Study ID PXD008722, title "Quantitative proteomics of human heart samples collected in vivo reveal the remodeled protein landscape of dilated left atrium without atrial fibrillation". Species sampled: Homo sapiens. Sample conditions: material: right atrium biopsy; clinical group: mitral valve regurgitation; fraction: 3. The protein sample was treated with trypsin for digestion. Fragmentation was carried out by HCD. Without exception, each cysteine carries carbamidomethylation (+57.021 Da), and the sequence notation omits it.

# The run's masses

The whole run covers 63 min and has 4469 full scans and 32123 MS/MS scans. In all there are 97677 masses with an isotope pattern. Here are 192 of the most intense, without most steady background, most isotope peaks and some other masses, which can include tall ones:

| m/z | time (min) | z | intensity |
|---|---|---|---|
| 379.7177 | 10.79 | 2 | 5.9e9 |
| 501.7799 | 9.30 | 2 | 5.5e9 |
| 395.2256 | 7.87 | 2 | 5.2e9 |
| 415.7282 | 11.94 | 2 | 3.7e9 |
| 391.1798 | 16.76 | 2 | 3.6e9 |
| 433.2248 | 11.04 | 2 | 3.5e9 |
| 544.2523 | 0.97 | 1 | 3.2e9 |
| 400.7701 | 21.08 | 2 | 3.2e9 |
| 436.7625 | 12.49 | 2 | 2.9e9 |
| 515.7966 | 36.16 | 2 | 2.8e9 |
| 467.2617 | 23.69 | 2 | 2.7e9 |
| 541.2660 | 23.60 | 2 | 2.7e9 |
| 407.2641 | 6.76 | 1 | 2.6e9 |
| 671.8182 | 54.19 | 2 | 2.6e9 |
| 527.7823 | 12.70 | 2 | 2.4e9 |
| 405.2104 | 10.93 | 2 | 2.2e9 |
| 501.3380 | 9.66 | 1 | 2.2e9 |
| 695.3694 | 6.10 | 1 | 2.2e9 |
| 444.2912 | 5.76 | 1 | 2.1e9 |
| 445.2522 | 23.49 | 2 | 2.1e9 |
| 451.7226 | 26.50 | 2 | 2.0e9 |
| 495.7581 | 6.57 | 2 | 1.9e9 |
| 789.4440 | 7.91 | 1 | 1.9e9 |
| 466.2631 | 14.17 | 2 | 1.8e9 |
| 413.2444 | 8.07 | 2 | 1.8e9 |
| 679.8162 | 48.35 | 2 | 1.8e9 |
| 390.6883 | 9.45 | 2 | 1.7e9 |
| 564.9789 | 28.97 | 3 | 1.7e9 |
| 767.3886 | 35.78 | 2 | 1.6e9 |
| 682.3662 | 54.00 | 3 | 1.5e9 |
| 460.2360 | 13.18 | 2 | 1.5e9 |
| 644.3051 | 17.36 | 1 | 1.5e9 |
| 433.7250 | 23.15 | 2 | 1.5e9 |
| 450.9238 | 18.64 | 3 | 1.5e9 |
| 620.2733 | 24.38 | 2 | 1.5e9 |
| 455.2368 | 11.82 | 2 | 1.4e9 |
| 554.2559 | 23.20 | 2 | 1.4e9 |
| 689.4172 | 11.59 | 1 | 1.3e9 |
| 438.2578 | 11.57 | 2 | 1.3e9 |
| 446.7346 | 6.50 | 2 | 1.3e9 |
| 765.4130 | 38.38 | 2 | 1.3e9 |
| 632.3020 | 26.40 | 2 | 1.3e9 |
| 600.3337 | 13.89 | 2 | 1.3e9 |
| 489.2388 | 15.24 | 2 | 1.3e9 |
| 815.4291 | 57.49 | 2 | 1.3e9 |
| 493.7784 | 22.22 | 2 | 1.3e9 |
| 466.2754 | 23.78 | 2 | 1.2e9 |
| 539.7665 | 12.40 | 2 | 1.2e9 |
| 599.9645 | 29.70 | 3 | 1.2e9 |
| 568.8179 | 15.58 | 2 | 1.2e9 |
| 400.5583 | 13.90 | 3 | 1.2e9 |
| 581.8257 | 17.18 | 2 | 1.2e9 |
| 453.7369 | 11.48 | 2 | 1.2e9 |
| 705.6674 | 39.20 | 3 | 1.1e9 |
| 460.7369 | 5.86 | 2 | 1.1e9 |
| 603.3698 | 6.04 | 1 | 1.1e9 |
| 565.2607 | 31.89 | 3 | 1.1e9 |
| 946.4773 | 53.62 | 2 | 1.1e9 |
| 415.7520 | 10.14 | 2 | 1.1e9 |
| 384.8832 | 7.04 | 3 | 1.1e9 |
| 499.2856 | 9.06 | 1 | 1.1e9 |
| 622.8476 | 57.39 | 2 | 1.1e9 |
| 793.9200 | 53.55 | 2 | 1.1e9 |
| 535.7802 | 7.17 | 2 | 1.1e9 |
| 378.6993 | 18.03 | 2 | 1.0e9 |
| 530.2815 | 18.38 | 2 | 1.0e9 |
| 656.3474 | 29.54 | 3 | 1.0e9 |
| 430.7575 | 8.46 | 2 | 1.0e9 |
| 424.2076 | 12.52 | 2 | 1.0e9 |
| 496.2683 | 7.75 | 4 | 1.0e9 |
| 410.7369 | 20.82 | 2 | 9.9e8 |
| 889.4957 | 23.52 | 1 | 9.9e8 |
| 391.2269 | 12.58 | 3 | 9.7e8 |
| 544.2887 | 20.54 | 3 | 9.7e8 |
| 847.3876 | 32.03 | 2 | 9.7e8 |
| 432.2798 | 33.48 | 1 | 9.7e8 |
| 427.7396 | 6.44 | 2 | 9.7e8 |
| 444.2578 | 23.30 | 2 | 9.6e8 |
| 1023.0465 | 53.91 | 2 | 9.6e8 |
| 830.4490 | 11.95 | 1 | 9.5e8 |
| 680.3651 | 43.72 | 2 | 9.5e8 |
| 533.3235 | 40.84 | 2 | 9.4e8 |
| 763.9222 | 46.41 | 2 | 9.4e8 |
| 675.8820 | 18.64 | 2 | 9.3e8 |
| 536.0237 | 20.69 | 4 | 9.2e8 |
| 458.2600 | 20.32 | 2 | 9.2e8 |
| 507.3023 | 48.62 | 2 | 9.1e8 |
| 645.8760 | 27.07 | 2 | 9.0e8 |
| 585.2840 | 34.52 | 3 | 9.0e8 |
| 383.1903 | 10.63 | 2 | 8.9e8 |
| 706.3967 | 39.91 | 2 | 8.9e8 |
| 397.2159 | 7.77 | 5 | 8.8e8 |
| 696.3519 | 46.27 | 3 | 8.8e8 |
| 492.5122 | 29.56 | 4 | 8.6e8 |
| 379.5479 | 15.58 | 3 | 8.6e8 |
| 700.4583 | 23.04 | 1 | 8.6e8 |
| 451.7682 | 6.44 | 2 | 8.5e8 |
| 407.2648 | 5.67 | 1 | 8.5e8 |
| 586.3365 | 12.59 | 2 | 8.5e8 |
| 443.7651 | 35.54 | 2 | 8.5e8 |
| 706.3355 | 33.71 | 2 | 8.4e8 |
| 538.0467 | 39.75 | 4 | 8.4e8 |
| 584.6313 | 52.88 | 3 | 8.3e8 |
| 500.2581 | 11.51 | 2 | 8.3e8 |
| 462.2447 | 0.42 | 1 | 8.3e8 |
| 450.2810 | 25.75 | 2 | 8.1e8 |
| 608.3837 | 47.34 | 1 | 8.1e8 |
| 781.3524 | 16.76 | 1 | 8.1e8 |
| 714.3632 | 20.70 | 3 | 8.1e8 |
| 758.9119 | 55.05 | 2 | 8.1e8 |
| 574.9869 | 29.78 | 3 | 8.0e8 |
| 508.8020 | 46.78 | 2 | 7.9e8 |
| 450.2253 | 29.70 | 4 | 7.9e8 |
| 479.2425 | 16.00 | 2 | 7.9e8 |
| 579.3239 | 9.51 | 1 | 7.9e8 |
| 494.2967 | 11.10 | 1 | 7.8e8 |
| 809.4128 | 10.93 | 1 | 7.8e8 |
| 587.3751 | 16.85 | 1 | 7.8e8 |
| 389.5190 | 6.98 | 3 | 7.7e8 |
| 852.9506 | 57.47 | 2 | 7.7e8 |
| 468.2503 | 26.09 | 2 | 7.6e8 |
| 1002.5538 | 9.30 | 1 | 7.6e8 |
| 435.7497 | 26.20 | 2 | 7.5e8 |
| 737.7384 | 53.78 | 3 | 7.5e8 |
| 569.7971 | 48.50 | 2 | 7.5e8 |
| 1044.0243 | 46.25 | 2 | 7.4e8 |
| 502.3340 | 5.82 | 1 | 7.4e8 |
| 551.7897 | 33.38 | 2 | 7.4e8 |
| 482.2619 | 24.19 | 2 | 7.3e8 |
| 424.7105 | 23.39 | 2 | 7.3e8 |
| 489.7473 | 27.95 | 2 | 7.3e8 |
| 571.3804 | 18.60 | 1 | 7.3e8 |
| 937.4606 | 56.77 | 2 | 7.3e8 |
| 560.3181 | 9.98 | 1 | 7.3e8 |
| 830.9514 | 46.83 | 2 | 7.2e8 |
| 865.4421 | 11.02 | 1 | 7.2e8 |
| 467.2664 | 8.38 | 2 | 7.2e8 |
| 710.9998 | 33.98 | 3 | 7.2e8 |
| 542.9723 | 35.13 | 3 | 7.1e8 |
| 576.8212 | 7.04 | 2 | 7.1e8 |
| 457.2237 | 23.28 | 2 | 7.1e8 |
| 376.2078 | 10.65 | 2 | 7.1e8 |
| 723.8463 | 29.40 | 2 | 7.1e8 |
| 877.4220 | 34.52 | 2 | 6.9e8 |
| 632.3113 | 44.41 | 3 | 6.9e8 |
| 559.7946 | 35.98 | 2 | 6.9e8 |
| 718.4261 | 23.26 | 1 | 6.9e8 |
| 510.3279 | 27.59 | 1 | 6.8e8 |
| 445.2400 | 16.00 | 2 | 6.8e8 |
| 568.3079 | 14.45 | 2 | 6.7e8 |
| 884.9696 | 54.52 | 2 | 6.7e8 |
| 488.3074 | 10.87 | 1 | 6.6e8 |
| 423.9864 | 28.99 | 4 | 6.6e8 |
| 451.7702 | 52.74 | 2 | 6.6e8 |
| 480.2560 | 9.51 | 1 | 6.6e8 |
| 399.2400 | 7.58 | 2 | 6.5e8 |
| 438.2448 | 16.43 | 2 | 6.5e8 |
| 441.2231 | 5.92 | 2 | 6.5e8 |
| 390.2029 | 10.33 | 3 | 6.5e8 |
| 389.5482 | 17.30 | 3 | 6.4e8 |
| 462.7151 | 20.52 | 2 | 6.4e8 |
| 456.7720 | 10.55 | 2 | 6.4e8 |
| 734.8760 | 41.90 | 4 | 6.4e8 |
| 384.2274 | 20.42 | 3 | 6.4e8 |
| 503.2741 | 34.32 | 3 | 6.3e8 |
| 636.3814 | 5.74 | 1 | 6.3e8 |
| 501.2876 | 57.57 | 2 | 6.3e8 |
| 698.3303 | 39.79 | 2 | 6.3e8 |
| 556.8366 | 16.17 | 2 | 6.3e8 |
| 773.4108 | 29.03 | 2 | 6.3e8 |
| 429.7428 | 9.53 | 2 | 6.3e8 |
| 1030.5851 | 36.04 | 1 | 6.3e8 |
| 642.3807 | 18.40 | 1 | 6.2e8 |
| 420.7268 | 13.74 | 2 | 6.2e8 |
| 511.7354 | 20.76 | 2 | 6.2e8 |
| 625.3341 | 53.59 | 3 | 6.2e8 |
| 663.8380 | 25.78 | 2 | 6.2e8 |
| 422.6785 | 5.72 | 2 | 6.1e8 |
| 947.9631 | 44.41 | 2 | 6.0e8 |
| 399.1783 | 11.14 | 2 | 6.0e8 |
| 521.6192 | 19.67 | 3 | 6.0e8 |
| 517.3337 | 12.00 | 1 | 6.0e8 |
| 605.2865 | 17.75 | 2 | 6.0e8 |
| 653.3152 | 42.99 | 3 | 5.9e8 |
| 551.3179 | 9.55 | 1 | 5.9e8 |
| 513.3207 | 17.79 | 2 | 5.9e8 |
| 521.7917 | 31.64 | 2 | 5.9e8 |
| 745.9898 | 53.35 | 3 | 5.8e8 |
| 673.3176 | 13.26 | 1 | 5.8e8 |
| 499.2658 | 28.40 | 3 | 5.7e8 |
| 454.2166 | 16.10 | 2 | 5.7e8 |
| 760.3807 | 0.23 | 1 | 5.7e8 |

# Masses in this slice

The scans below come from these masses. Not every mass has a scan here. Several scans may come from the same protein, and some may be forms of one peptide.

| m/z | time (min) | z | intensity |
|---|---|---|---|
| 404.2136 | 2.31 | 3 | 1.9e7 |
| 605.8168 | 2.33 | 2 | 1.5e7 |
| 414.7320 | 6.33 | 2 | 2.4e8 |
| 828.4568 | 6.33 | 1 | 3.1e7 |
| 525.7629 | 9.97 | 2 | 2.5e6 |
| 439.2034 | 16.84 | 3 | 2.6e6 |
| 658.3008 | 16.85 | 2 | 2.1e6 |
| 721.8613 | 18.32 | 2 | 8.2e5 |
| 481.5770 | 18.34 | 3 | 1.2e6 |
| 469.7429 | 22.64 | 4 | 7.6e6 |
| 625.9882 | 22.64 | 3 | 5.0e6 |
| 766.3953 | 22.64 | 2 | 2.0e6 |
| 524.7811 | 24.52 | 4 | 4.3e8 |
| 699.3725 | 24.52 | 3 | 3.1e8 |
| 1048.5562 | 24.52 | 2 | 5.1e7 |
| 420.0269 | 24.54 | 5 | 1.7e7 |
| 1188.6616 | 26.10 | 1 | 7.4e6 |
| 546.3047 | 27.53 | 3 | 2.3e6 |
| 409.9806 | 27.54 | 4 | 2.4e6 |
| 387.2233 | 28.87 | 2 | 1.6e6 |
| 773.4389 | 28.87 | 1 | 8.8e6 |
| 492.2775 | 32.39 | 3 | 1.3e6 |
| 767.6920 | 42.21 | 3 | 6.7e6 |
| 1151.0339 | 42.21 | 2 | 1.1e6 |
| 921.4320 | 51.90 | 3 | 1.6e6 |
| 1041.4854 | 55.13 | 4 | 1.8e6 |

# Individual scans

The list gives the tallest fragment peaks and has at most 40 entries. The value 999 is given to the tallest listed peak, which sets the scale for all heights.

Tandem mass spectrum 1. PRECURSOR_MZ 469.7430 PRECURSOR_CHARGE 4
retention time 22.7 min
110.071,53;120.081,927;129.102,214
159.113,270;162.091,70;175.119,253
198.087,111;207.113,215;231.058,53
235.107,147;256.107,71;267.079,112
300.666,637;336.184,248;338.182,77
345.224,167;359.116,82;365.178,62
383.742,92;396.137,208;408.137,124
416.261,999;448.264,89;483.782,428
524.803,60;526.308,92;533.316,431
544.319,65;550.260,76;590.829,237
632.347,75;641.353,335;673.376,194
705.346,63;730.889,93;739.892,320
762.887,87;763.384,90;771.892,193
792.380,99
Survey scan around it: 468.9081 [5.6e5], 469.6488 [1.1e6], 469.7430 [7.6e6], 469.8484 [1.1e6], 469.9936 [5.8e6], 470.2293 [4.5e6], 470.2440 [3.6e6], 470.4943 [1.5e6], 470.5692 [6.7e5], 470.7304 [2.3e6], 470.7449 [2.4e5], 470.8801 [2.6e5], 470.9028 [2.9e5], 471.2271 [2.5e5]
Best candidate: FSVGGM(+15.99)TDVAEIKGHRR (prob. 99%)
Source protein: Lon protease homolog, mitochondrial (LONP1, P36776)
Peak identities: 120.081 [F immonium], 533.316 [y9(2+)], 483.782 [y8(2+)], 641.353 [y11(2+)], 739.892 [y14-64(2+)], 175.119 [y1], 590.829 [y10(2+)], 207.113 [a2], 771.892 [y14(2+)], 235.107 [b2], 383.742 [y6(2+)], 763.384 [y14-17(2+)], 448.264 [y7(2+)], 762.887 [y14-18(2+)], 632.347 [y11-18(2+)], 524.803 [y9-17(2+)], 110.071 [H immonium]

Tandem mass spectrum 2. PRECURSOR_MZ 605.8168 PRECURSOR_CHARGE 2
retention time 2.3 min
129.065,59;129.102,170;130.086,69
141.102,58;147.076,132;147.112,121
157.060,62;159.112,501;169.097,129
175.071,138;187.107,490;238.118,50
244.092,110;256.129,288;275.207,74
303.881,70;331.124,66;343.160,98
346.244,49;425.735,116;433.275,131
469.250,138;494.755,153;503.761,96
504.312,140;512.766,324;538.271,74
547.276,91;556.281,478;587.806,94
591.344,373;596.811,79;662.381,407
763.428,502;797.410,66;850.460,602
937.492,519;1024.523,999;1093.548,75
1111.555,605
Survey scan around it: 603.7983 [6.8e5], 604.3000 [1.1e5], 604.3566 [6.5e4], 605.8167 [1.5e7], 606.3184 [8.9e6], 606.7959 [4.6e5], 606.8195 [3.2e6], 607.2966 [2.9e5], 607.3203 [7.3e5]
Best candidate: VSSSSTASASAKK (prob. 99%)
Source protein: Hydroxyacyl-coenzyme A dehydrogenase, mitochondrial (HADH, Q16836)
Peak identities: 1024.523 [y11], 1111.555 [y12], 850.460 [y9], 937.492 [y10], 763.428 [y8], 159.112 [a2], 187.107 [b2], 556.281 [y12(2+)], 662.381 [y7], 591.344 [y6], 512.766 [y11(2+)], 256.129 [b3-18], 129.102 [y1-18], 504.312 [y5], 175.071 [int(SS)], 469.250 [y10(2+)], 147.076 [int(SS-28)], 433.275 [y4], 169.097 [b2-18], 147.112 [y1], 425.735 [y9(2+)], 343.160 [b4-18], 503.761 [y11-18(2+)], 547.276 [y12-18(2+)], 596.811 [precursor-18(2+)], 1093.548 [y12-18], 275.207 [y2], 130.086 [y1-17], 157.060 [int(SS-18)], 346.244 [y3]

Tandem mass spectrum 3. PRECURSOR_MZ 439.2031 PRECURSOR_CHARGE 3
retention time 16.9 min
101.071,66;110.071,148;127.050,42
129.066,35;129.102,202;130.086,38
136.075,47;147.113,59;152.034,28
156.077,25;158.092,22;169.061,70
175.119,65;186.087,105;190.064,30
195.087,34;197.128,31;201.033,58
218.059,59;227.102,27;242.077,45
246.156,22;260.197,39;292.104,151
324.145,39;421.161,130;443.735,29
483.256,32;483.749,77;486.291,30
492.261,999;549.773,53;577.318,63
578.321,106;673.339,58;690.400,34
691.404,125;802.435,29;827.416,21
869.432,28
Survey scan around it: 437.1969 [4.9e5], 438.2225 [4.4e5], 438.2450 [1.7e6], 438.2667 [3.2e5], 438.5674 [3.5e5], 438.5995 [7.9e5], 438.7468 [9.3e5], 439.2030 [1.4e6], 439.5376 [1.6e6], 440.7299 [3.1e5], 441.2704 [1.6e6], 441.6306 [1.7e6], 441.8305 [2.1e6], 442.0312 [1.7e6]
Best candidate: GCDPGRGPTWGR (prob. 90%)
Source protein: MAP7 domain-containing protein 1 (MAP7D1, Q3KQU3)
Peak identities: 492.261 [y9(2+)], 483.749 [y9-17(2+)], 175.119 [y1], 218.059 [b2], 673.339 [y6], 549.773 [y10(2+)], 483.256 [y9-18(2+)], 190.064 [a2], 443.735 [y8(2+)], 869.432 [y8-17], 158.092 [y1-17]

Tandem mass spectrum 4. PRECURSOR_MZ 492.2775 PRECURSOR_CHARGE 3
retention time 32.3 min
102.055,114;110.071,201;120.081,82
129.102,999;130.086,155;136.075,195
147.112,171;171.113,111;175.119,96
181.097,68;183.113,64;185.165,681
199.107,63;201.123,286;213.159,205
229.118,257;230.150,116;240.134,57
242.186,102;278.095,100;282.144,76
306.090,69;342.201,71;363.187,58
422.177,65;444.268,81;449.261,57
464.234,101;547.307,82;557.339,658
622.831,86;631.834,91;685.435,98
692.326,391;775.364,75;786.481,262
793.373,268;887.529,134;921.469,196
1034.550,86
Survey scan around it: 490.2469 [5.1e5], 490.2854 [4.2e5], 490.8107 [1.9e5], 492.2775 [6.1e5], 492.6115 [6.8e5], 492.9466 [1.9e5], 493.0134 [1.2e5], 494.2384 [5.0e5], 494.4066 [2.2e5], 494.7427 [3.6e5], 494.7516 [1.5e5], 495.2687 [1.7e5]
Best candidate: LVEVIKTPMTSQ(+0.98)K (prob. 98%)
Source protein: Hydroxyacyl-coenzyme A dehydrogenase, mitochondrial (HADH, Q16836)
Peak identities: 129.102 [y1-18], 185.165 [a2], 692.326 [y6], 793.373 [y7], 213.159 [b2], 921.469 [y8], 147.112 [y1], 130.086 [y1-17], 102.055 [E immonium], 464.234 [y4], 631.834 [y11(2+)], 622.831 [y11-18(2+)], 1034.550 [y9], 775.364 [y7-18], 342.201 [b3], 363.187 [y3]

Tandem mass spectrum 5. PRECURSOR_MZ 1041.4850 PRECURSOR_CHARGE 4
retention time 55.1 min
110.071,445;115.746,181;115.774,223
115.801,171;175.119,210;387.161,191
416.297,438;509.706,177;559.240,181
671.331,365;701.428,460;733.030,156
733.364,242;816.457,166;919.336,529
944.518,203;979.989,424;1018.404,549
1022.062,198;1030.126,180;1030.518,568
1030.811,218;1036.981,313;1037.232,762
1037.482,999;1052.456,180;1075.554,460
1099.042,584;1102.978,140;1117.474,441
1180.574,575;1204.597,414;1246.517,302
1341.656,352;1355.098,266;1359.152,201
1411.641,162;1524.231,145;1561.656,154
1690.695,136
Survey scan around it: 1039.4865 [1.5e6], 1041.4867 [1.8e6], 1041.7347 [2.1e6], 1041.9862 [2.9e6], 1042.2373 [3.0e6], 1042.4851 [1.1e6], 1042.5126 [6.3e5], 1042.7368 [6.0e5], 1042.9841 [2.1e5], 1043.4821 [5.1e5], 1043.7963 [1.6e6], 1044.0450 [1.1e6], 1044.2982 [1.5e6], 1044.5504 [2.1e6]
Best candidate: RDDSNESDVVESLDEIYHTGTFAQIHEMQDLGDKLR (prob. 99%)
Source protein: Lon protease homolog, mitochondrial (LONP1, P36776)
Peak identities: 1037.482 [precursor-17(4+) M+1], 1037.232 [precursor-17(4+)], 1099.042 [y19(2+)], 1180.574 [y20(2+)], 1030.518 [y18(2+)], 1018.404 [b9], 919.336 [b8], 701.428 [y6], 1075.554 [y9], 110.071 [H immonium], 1117.474 [b10], 416.297 [y3], 979.989 [y17(2+)], 1204.597 [y10], 671.331 [y11(2+)], 1341.656 [y11], 1036.981 [precursor-18(4+)], 1246.517 [b11], 1355.098 [b24(2+)], 733.364 [y19(3+) M+1], 175.119 [y1], 944.518 [y8], 1359.152 [y23(2+)], 387.161 [b3], 559.240 [b10(2+)], 1052.456 [b18(2+)], 1030.126 [b27(3+)], 509.706 [b9(2+)], 816.457 [y7], 1411.641 [b25(2+)], 733.030 [y19(3+)], 1561.656 [b14], 1102.978 [b19(2+)], 1690.695 [b15]

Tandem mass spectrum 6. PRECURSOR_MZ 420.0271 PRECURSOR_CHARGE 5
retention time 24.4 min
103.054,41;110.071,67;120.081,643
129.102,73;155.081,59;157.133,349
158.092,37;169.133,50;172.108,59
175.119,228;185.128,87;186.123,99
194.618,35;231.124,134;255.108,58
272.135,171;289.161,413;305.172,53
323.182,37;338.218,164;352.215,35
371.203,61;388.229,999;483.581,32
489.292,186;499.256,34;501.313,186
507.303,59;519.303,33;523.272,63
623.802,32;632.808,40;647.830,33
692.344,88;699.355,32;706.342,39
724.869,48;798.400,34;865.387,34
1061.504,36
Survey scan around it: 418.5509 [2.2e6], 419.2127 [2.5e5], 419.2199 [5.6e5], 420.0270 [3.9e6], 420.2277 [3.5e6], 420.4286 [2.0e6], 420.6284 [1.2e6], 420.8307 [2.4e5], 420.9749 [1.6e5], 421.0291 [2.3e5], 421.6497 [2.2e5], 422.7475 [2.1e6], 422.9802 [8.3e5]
Best candidate: ALGKHPVSCKDTPGFIVNR (prob. 99%)
Source protein: Hydroxyacyl-coenzyme A dehydrogenase, mitochondrial (HADH, Q16836)
Peak identities: 388.229 [y3], 120.081 [F immonium], 289.161 [y2], 157.133 [a2], 175.119 [y1], 501.313 [y4], 489.292 [b5-18], 272.135 [y2-17], 186.123 [int(GK)], 185.128 [b2], 110.071 [H immonium], 371.203 [y3-17], 507.303 [b5], 155.081 [int(PG)], 724.869 [b14(2+)], 158.092 [y1-17], 323.182 [int(GKH)], 352.215 [b7(2+)], 194.618 [y3(2+)], 798.400 [b15(2+)], 647.830 [b12(2+)], 483.581 [b14(3+)]

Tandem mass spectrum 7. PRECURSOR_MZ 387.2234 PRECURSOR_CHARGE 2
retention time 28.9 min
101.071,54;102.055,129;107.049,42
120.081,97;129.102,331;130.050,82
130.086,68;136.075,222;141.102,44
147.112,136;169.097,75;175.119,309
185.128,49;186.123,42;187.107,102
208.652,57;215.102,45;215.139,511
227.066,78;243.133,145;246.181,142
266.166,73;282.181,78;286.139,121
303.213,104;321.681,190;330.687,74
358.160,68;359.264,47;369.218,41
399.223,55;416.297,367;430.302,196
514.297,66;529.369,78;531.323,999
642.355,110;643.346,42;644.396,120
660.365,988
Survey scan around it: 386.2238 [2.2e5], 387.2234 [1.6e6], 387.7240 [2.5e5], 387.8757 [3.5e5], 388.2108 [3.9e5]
Best candidate: (+42.01)-SDVAIVK (prob. 99%)
Source protein: RAC-alpha serine/threonine-protein kinase (AKT1, P31749)
Peak identities: 129.102 [y1-18], 430.302 [y4], 246.181 [y2], 147.112 [y1], 102.055 [a1], 644.396 [y6], 130.050 [b1], 227.066 [b2-18], 529.369 [y5], 130.086 [y1-17], 359.264 [y3]

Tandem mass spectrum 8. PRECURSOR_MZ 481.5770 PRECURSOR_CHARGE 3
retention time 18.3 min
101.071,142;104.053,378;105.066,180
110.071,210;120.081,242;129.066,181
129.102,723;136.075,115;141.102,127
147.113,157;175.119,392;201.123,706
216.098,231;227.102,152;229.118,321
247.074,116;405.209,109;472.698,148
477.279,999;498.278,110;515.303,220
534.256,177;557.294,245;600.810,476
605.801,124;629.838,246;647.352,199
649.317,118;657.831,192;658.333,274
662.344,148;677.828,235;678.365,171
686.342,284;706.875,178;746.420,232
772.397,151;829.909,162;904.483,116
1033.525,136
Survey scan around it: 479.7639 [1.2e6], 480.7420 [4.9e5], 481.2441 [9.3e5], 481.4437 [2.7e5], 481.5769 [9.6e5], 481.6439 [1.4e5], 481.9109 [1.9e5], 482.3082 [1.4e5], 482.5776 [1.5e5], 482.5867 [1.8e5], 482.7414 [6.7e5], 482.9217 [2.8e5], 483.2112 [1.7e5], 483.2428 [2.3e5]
Best candidate: AGNSCPELVPSRR (prob. 99%)
Source protein: Transforming acidic coiled-coil-containing protein 1 (TACC1, O75410)
Peak identities: 477.279 [y8(2+)], 600.810 [y10(2+)], 175.119 [y1], 686.342 [y12(2+)], 658.333 [y11(2+) M+1], 557.294 [y9(2+)], 677.828 [y12-17(2+)], 515.303 [y4], 657.831 [y11(2+)], 129.066 [b2], 101.071 [a2], 649.317 [y11-17(2+)], 498.278 [y4-17]

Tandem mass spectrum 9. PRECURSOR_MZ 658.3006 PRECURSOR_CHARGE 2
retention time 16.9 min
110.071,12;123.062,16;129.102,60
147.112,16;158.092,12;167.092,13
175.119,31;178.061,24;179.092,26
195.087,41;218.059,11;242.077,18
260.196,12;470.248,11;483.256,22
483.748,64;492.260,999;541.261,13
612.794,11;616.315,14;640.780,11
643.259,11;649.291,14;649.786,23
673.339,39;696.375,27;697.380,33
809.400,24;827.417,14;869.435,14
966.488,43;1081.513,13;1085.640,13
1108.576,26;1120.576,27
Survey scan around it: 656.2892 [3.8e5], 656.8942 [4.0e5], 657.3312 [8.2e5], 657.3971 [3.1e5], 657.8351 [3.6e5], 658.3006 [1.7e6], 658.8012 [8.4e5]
The same neutral mass as scan 3, at another charge and at about the same time. The peaks in common include scan 3's b2, y1, y6 and y9(2+).
Best candidate: GCDPGRGPTWGR (prob. 90%)
Source protein: MAP7 domain-containing protein 1 (MAP7D1, Q3KQU3)
Peak identities: 492.260 [y9(2+)], 483.748 [y9-17(2+)], 966.488 [y9-17], 673.339 [y6], 175.119 [y1], 649.786 [precursor-17(2+)], 483.256 [y9-18(2+)], 616.315 [y5], 869.435 [y8-17], 649.291 [precursor-18(2+)], 1081.513 [y10-17], 541.261 [y10-17(2+)], 158.092 [y1-17], 643.259 [b6], 218.059 [b2]

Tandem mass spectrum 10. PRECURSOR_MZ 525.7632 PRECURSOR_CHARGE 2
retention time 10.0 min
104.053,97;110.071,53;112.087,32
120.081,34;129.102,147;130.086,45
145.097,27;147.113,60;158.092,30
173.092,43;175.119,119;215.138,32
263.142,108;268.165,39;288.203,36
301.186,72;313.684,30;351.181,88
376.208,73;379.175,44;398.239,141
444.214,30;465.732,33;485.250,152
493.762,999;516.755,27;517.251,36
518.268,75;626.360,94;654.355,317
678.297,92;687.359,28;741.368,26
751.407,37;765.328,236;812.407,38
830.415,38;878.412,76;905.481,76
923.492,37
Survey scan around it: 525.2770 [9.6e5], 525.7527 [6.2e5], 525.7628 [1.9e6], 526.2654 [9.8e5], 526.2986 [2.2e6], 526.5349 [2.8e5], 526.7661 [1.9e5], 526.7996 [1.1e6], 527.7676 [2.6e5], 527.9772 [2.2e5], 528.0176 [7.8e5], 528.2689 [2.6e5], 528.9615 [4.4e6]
Best candidate: RMQEM(+15.99)IAR (prob. 45%); alternatively RM(+15.99)QEMIAR (prob. 15%); alternatively something else (prob. 40%)
Positional isomers that this scan does not fully resolve.
Source protein: Septin-2 (SEPTIN2, Q15019), if the peptide is right
Peak identities (best match): 493.762 [precursor-64(2+)], 175.119 [y1], 104.053 [M immonium], 812.407 [b7-64], 830.415 [y7-64], 517.251 [precursor-17(2+)], 112.087 [R-17 immonium], 158.092 [y1-17], 516.755 [precursor-18(2+)], 741.368 [b6-64]
Likely interfering peptide: ASERPLPPGK (2+), giving 147.113 [y1], 301.186 [y3], 398.239 [y4], 654.355 [b6], 751.407 [b7], 905.481 [b9]

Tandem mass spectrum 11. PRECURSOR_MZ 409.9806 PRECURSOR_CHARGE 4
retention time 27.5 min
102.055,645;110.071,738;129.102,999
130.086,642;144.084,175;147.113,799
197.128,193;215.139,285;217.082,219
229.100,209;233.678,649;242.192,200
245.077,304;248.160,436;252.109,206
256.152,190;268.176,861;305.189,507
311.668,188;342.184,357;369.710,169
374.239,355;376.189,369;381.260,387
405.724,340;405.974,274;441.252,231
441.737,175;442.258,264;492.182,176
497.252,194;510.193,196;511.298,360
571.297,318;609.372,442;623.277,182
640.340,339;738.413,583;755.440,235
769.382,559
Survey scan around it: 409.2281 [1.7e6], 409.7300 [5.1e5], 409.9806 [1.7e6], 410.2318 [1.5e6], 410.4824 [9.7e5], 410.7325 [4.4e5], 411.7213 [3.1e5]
Best candidate: KRILDEIEEHNIK (prob. 99%)
Source protein: Septin-2 (SEPTIN2, Q15019)
Peak identities: 129.102 [y1-18], 268.176 [b2-17], 147.113 [y1], 110.071 [H immonium], 102.055 [E immonium], 130.086 [y1-17], 738.413 [b6-17], 769.382 [y6], 305.189 [b5-17(2+)], 609.372 [b5-17], 381.260 [b3-17], 511.298 [y4], 374.239 [y3], 405.724 [precursor-17(4+)], 640.340 [y5], 245.077 [int(DE)], 405.974 [precursor-17(4+) M+1], 755.440 [b6], 217.082 [int(DE-28)], 252.109 [int(HN)], 510.193 [int(EEHN)], 497.252 [y8-18(2+)], 256.152 [y4(2+)], 311.668 [y5-18(2+)], 441.737 [y7(2+)], 369.710 [b6-17(2+)]

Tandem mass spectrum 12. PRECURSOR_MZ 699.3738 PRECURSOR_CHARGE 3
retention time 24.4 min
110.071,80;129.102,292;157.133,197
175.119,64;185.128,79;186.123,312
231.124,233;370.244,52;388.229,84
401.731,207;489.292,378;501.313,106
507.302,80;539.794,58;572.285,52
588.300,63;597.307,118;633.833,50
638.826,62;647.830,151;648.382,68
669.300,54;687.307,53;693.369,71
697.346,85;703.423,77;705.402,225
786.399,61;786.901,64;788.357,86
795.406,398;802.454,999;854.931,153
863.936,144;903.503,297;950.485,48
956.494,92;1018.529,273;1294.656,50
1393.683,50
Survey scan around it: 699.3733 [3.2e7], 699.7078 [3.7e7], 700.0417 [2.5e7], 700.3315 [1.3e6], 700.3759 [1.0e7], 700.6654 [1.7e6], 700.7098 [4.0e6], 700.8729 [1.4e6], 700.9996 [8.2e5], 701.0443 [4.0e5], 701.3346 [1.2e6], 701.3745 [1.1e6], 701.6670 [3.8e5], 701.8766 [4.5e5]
The same neutral mass as scan 6, at another charge and at about the same time. Recurring here: that scan's b2, b5, b12(2+), y1, y3 and y4.
Best candidate: ALGKHPVSCKDTPGFIVNR (prob. 99%)
Source protein: Hydroxyacyl-coenzyme A dehydrogenase, mitochondrial (HADH, Q16836)
Peak identities: 802.454 [y7], 795.406 [y14(2+)], 489.292 [b5-18], 186.123 [int(GK)], 903.503 [y8], 1018.529 [y9], 705.402 [y6], 401.731 [y7(2+)], 157.133 [a2], 647.830 [b12(2+)], 863.936 [y15(2+)], 597.307 [b11(2+)], 501.313 [y4], 956.494 [y17(2+)], 697.346 [y12(2+)], 388.229 [y3], 110.071 [H immonium], 507.302 [b5], 185.128 [b2], 703.423 [b7], 693.369 [precursor-18(3+)], 648.382 [y5], 175.119 [y1], 786.901 [y14-18(2+) M+1], 588.300 [b11-18(2+)], 638.826 [b12-18(2+)], 786.399 [y14-18(2+)], 539.794 [b10(2+)], 687.307 [int(PVSCKD)], 370.244 [b4], 572.285 [int(PVSCK)], 1393.683 [y12], 1294.656 [b12], 950.485 [b9]

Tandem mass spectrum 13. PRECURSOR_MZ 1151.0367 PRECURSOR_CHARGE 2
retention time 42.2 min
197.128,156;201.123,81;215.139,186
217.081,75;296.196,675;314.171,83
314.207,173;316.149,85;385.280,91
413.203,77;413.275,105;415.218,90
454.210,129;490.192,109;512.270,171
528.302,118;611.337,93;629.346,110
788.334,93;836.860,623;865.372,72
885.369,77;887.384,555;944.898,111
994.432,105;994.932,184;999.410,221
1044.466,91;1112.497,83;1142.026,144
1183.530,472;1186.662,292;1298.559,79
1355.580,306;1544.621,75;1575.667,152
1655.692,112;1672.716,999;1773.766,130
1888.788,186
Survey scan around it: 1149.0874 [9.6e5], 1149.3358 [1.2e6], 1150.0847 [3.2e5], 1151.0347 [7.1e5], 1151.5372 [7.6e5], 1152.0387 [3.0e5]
Best candidate: LTVVDTPGYGDAINCRDCFK (prob. 99%)
Source protein: Septin-2 (SEPTIN2, Q15019)
Peak identities: 1672.716 [y14], 296.196 [b3-18], 836.860 [y14(2+)], 887.384 [y15(2+)], 1183.530 [y9], 1355.580 [y11], 999.410 [y7], 215.139 [b2], 1888.788 [y16], 994.932 [y17(2+) M+1], 314.207 [b3], 197.128 [b2-18], 1575.667 [y13], 1142.026 [precursor-18(2+)], 1773.766 [y15], 454.210 [y3], 528.302 [b5], 1655.692 [y14-17], 944.898 [y16(2+)], 629.346 [b6], 490.192 [int(PGYGD)], 994.432 [y17(2+)], 413.275 [b4], 611.337 [b6-18], 788.334 [y13(2+)], 385.280 [a4], 415.218 [int(TVVD)], 316.149 [int(VDT)], 314.171 [int(VVD)], 1112.497 [y8], 201.123 [int(TV)], 1298.559 [y10], 413.203 [int(VDTP)], 885.369 [y6], 217.081 [int(DT)]

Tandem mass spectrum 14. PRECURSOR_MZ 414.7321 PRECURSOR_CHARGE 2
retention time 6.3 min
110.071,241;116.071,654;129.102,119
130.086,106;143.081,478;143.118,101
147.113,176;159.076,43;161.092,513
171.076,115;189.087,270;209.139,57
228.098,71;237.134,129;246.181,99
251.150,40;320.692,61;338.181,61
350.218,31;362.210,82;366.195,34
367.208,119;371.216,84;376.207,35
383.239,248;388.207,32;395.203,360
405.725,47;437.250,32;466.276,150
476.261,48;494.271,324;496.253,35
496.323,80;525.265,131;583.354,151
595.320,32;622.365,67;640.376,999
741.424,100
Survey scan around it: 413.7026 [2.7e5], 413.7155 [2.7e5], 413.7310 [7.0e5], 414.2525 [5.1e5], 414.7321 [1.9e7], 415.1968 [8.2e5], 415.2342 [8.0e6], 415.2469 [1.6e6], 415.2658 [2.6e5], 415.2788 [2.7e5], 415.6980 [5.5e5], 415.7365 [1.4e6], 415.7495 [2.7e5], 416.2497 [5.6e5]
Best candidate: STGSIHVK (prob. 99%)
Source protein: Isoform 6 of PDZ and LIM domain protein 5 (PDLIM5, Q96HC4-6)
Peak identities: 640.376 [y6], 161.092 [a2], 395.203 [int(GSIH)], 189.087 [b2], 383.239 [y3], 110.071 [H immonium], 147.113 [y1], 583.354 [y5], 237.134 [int(HV)], 129.102 [y1-18], 171.076 [b2-18], 130.086 [y1-17], 741.424 [y7], 246.181 [y2], 371.216 [y7(2+)], 362.210 [y7-18(2+)], 496.323 [y4], 228.098 [b3-18], 622.365 [y6-18], 320.692 [y6(2+)], 338.181 [int(SIH)], 209.139 [int(HV-28)], 405.725 [precursor-18(2+)], 159.076 [int(TG)], 251.150 [int(IH)], 437.250 [int(SIHV)], 350.218 [int(IHV)]

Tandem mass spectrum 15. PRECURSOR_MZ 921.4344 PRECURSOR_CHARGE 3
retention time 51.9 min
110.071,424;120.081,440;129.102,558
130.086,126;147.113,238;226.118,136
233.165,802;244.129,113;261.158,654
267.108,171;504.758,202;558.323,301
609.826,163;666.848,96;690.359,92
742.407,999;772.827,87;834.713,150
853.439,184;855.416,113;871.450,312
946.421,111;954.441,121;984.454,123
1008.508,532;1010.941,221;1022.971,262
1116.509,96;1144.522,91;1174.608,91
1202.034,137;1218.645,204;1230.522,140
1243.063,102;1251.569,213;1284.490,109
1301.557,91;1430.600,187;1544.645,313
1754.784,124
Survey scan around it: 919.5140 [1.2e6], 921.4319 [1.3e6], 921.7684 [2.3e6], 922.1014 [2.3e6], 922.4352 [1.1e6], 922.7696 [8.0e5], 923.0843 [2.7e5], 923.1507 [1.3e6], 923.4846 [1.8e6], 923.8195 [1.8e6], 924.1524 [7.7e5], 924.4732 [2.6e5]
Best candidate: FIVDGWHEMDAENPLHQ(+0.98)PSPSLNK (prob. 99%)
Source protein: Hydroxyacyl-coenzyme A dehydrogenase, mitochondrial (HADH, Q16836)
Peak identities: 742.407 [y7], 233.165 [a2], 261.158 [b2], 129.102 [y1-18], 1008.508 [y9], 120.081 [F immonium], 110.071 [H immonium], 1544.645 [b13], 871.450 [y8], 558.323 [y5], 1022.971 [y18(2+)], 147.113 [y1], 1010.941 [b17(2+)], 1251.569 [b22(2+)], 1218.645 [y11], 504.758 [y9(2+)], 1430.600 [b12], 853.439 [y8-18], 267.108 [int(HE)], 609.826 [y11(2+)], 834.713 [y22(3+)], 1230.522 [b10], 1202.034 [y21(2+)], 130.086 [y1-17], 1754.784 [b15], 984.454 [b8], 954.441 [y17(2+)], 244.129 [y2-17], 855.416 [b7], 946.421 [b16(2+)], 1243.063 [b22-17(2+)], 666.848 [y12(2+)], 1144.522 [y20(2+)], 1301.557 [b11], 772.827 [b13(2+)]

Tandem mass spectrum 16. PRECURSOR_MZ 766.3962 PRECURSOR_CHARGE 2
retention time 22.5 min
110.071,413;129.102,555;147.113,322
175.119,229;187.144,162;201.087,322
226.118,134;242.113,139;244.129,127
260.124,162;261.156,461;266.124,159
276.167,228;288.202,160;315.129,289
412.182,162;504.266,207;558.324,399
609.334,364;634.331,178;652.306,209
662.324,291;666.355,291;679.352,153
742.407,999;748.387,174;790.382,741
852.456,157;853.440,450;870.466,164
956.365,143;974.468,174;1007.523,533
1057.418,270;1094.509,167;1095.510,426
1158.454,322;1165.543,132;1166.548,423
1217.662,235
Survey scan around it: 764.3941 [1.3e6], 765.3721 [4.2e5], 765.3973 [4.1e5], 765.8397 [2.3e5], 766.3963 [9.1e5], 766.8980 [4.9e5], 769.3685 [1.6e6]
Against scan 15, this peptide measures about 1230.50 Da lighter. Recurring here: scan 15's y1, y5 and y7.
Best candidate: AENPLHQPSPSLNK (prob. 99%)
Source protein: Hydroxyacyl-coenzyme A dehydrogenase, mitochondrial (HADH, Q16836)
Peak identities: 742.407 [y7], 790.382 [b7], 129.102 [y1-18], 1007.523 [y9], 261.156 [y2], 853.440 [y8-17], 110.071 [H immonium], 558.324 [y5], 609.334 [y11(2+)], 201.087 [b2], 147.113 [y1], 662.324 [b6], 666.355 [y12(2+)], 315.129 [b3], 1217.662 [y11], 504.266 [y9(2+)], 634.331 [a6], 974.468 [b9], 870.466 [y8], 412.182 [b4], 266.124 [int(HQ)], 852.456 [y8-18], 226.118 [int(QP)], 244.129 [y2-17]

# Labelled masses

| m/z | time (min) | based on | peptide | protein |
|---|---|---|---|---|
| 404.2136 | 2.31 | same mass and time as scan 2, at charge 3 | VSSSSTASASAKK | HADH |
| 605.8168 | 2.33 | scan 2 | VSSSSTASASAKK | HADH |
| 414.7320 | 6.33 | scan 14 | STGSIHVK | PDLIM5 |
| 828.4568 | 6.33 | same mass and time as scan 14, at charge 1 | STGSIHVK | PDLIM5 |
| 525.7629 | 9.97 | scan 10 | RMQEM(+15.99)IAR (only a guess) | SEPTIN2, if the peptide is right |
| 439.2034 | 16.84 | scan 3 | GCDPGRGPTWGR | MAP7D1 |
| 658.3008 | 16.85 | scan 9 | GCDPGRGPTWGR | MAP7D1 |
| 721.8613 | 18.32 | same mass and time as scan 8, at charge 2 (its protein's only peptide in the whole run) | AGNSCPELVPSRR | TACC1 (rests on one peptide) |
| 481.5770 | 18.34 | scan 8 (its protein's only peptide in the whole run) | AGNSCPELVPSRR | TACC1 (rests on one peptide) |
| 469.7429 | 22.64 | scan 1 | FSVGGM(+15.99)TDVAEIKGHRR | LONP1 |
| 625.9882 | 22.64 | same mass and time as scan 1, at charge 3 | FSVGGM(+15.99)TDVAEIKGHRR | LONP1 |
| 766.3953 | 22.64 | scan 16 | AENPLHQPSPSLNK | HADH |
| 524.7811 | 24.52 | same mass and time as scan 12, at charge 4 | ALGKHPVSCKDTPGFIVNR | HADH |
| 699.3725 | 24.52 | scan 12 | ALGKHPVSCKDTPGFIVNR | HADH |
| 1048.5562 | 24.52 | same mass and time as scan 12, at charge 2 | ALGKHPVSCKDTPGFIVNR | HADH |
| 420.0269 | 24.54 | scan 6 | ALGKHPVSCKDTPGFIVNR | HADH |
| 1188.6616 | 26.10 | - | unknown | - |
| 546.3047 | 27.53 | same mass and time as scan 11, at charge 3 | KRILDEIEEHNIK | SEPTIN2 |
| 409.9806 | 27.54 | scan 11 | KRILDEIEEHNIK | SEPTIN2 |
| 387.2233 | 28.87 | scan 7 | (+42.01)-SDVAIVK | AKT1 |
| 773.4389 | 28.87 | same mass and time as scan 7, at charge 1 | (+42.01)-SDVAIVK | AKT1 |
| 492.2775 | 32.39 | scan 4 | LVEVIKTPMTSQ(+0.98)K | HADH |
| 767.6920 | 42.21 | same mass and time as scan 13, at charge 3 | LTVVDTPGYGDAINCRDCFK | SEPTIN2 |
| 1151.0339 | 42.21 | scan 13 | LTVVDTPGYGDAINCRDCFK | SEPTIN2 |
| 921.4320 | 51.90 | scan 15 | FIVDGWHEMDAENPLHQ(+0.98)PSPSLNK | HADH |
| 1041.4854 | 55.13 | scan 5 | RDDSNESDVVESLDEIYHTGTFAQIHEMQDLGDKLR | LONP1 |

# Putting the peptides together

- Scans 1 and 5: 2 peptides of Lon protease homolog, mitochondrial (LONP1, P36776). These scans cover residues 170-205 and 547-563 of its 959 residues.
- Scans 2, 4, 6, 12, 15 and 16: 5 peptides of Hydroxyacyl-coenzyme A dehydrogenase, mitochondrial (HADH, Q16836). These scans cover residues 12-24, 180-192, 203-221 and 272-295 of its 314 residues.
- Scans 11 and 13: 2 peptides of Septin-2 (SEPTIN2, Q15019). These scans cover residues 97-116 and 197-209 of its 361 residues. Scan 10 may belong here too.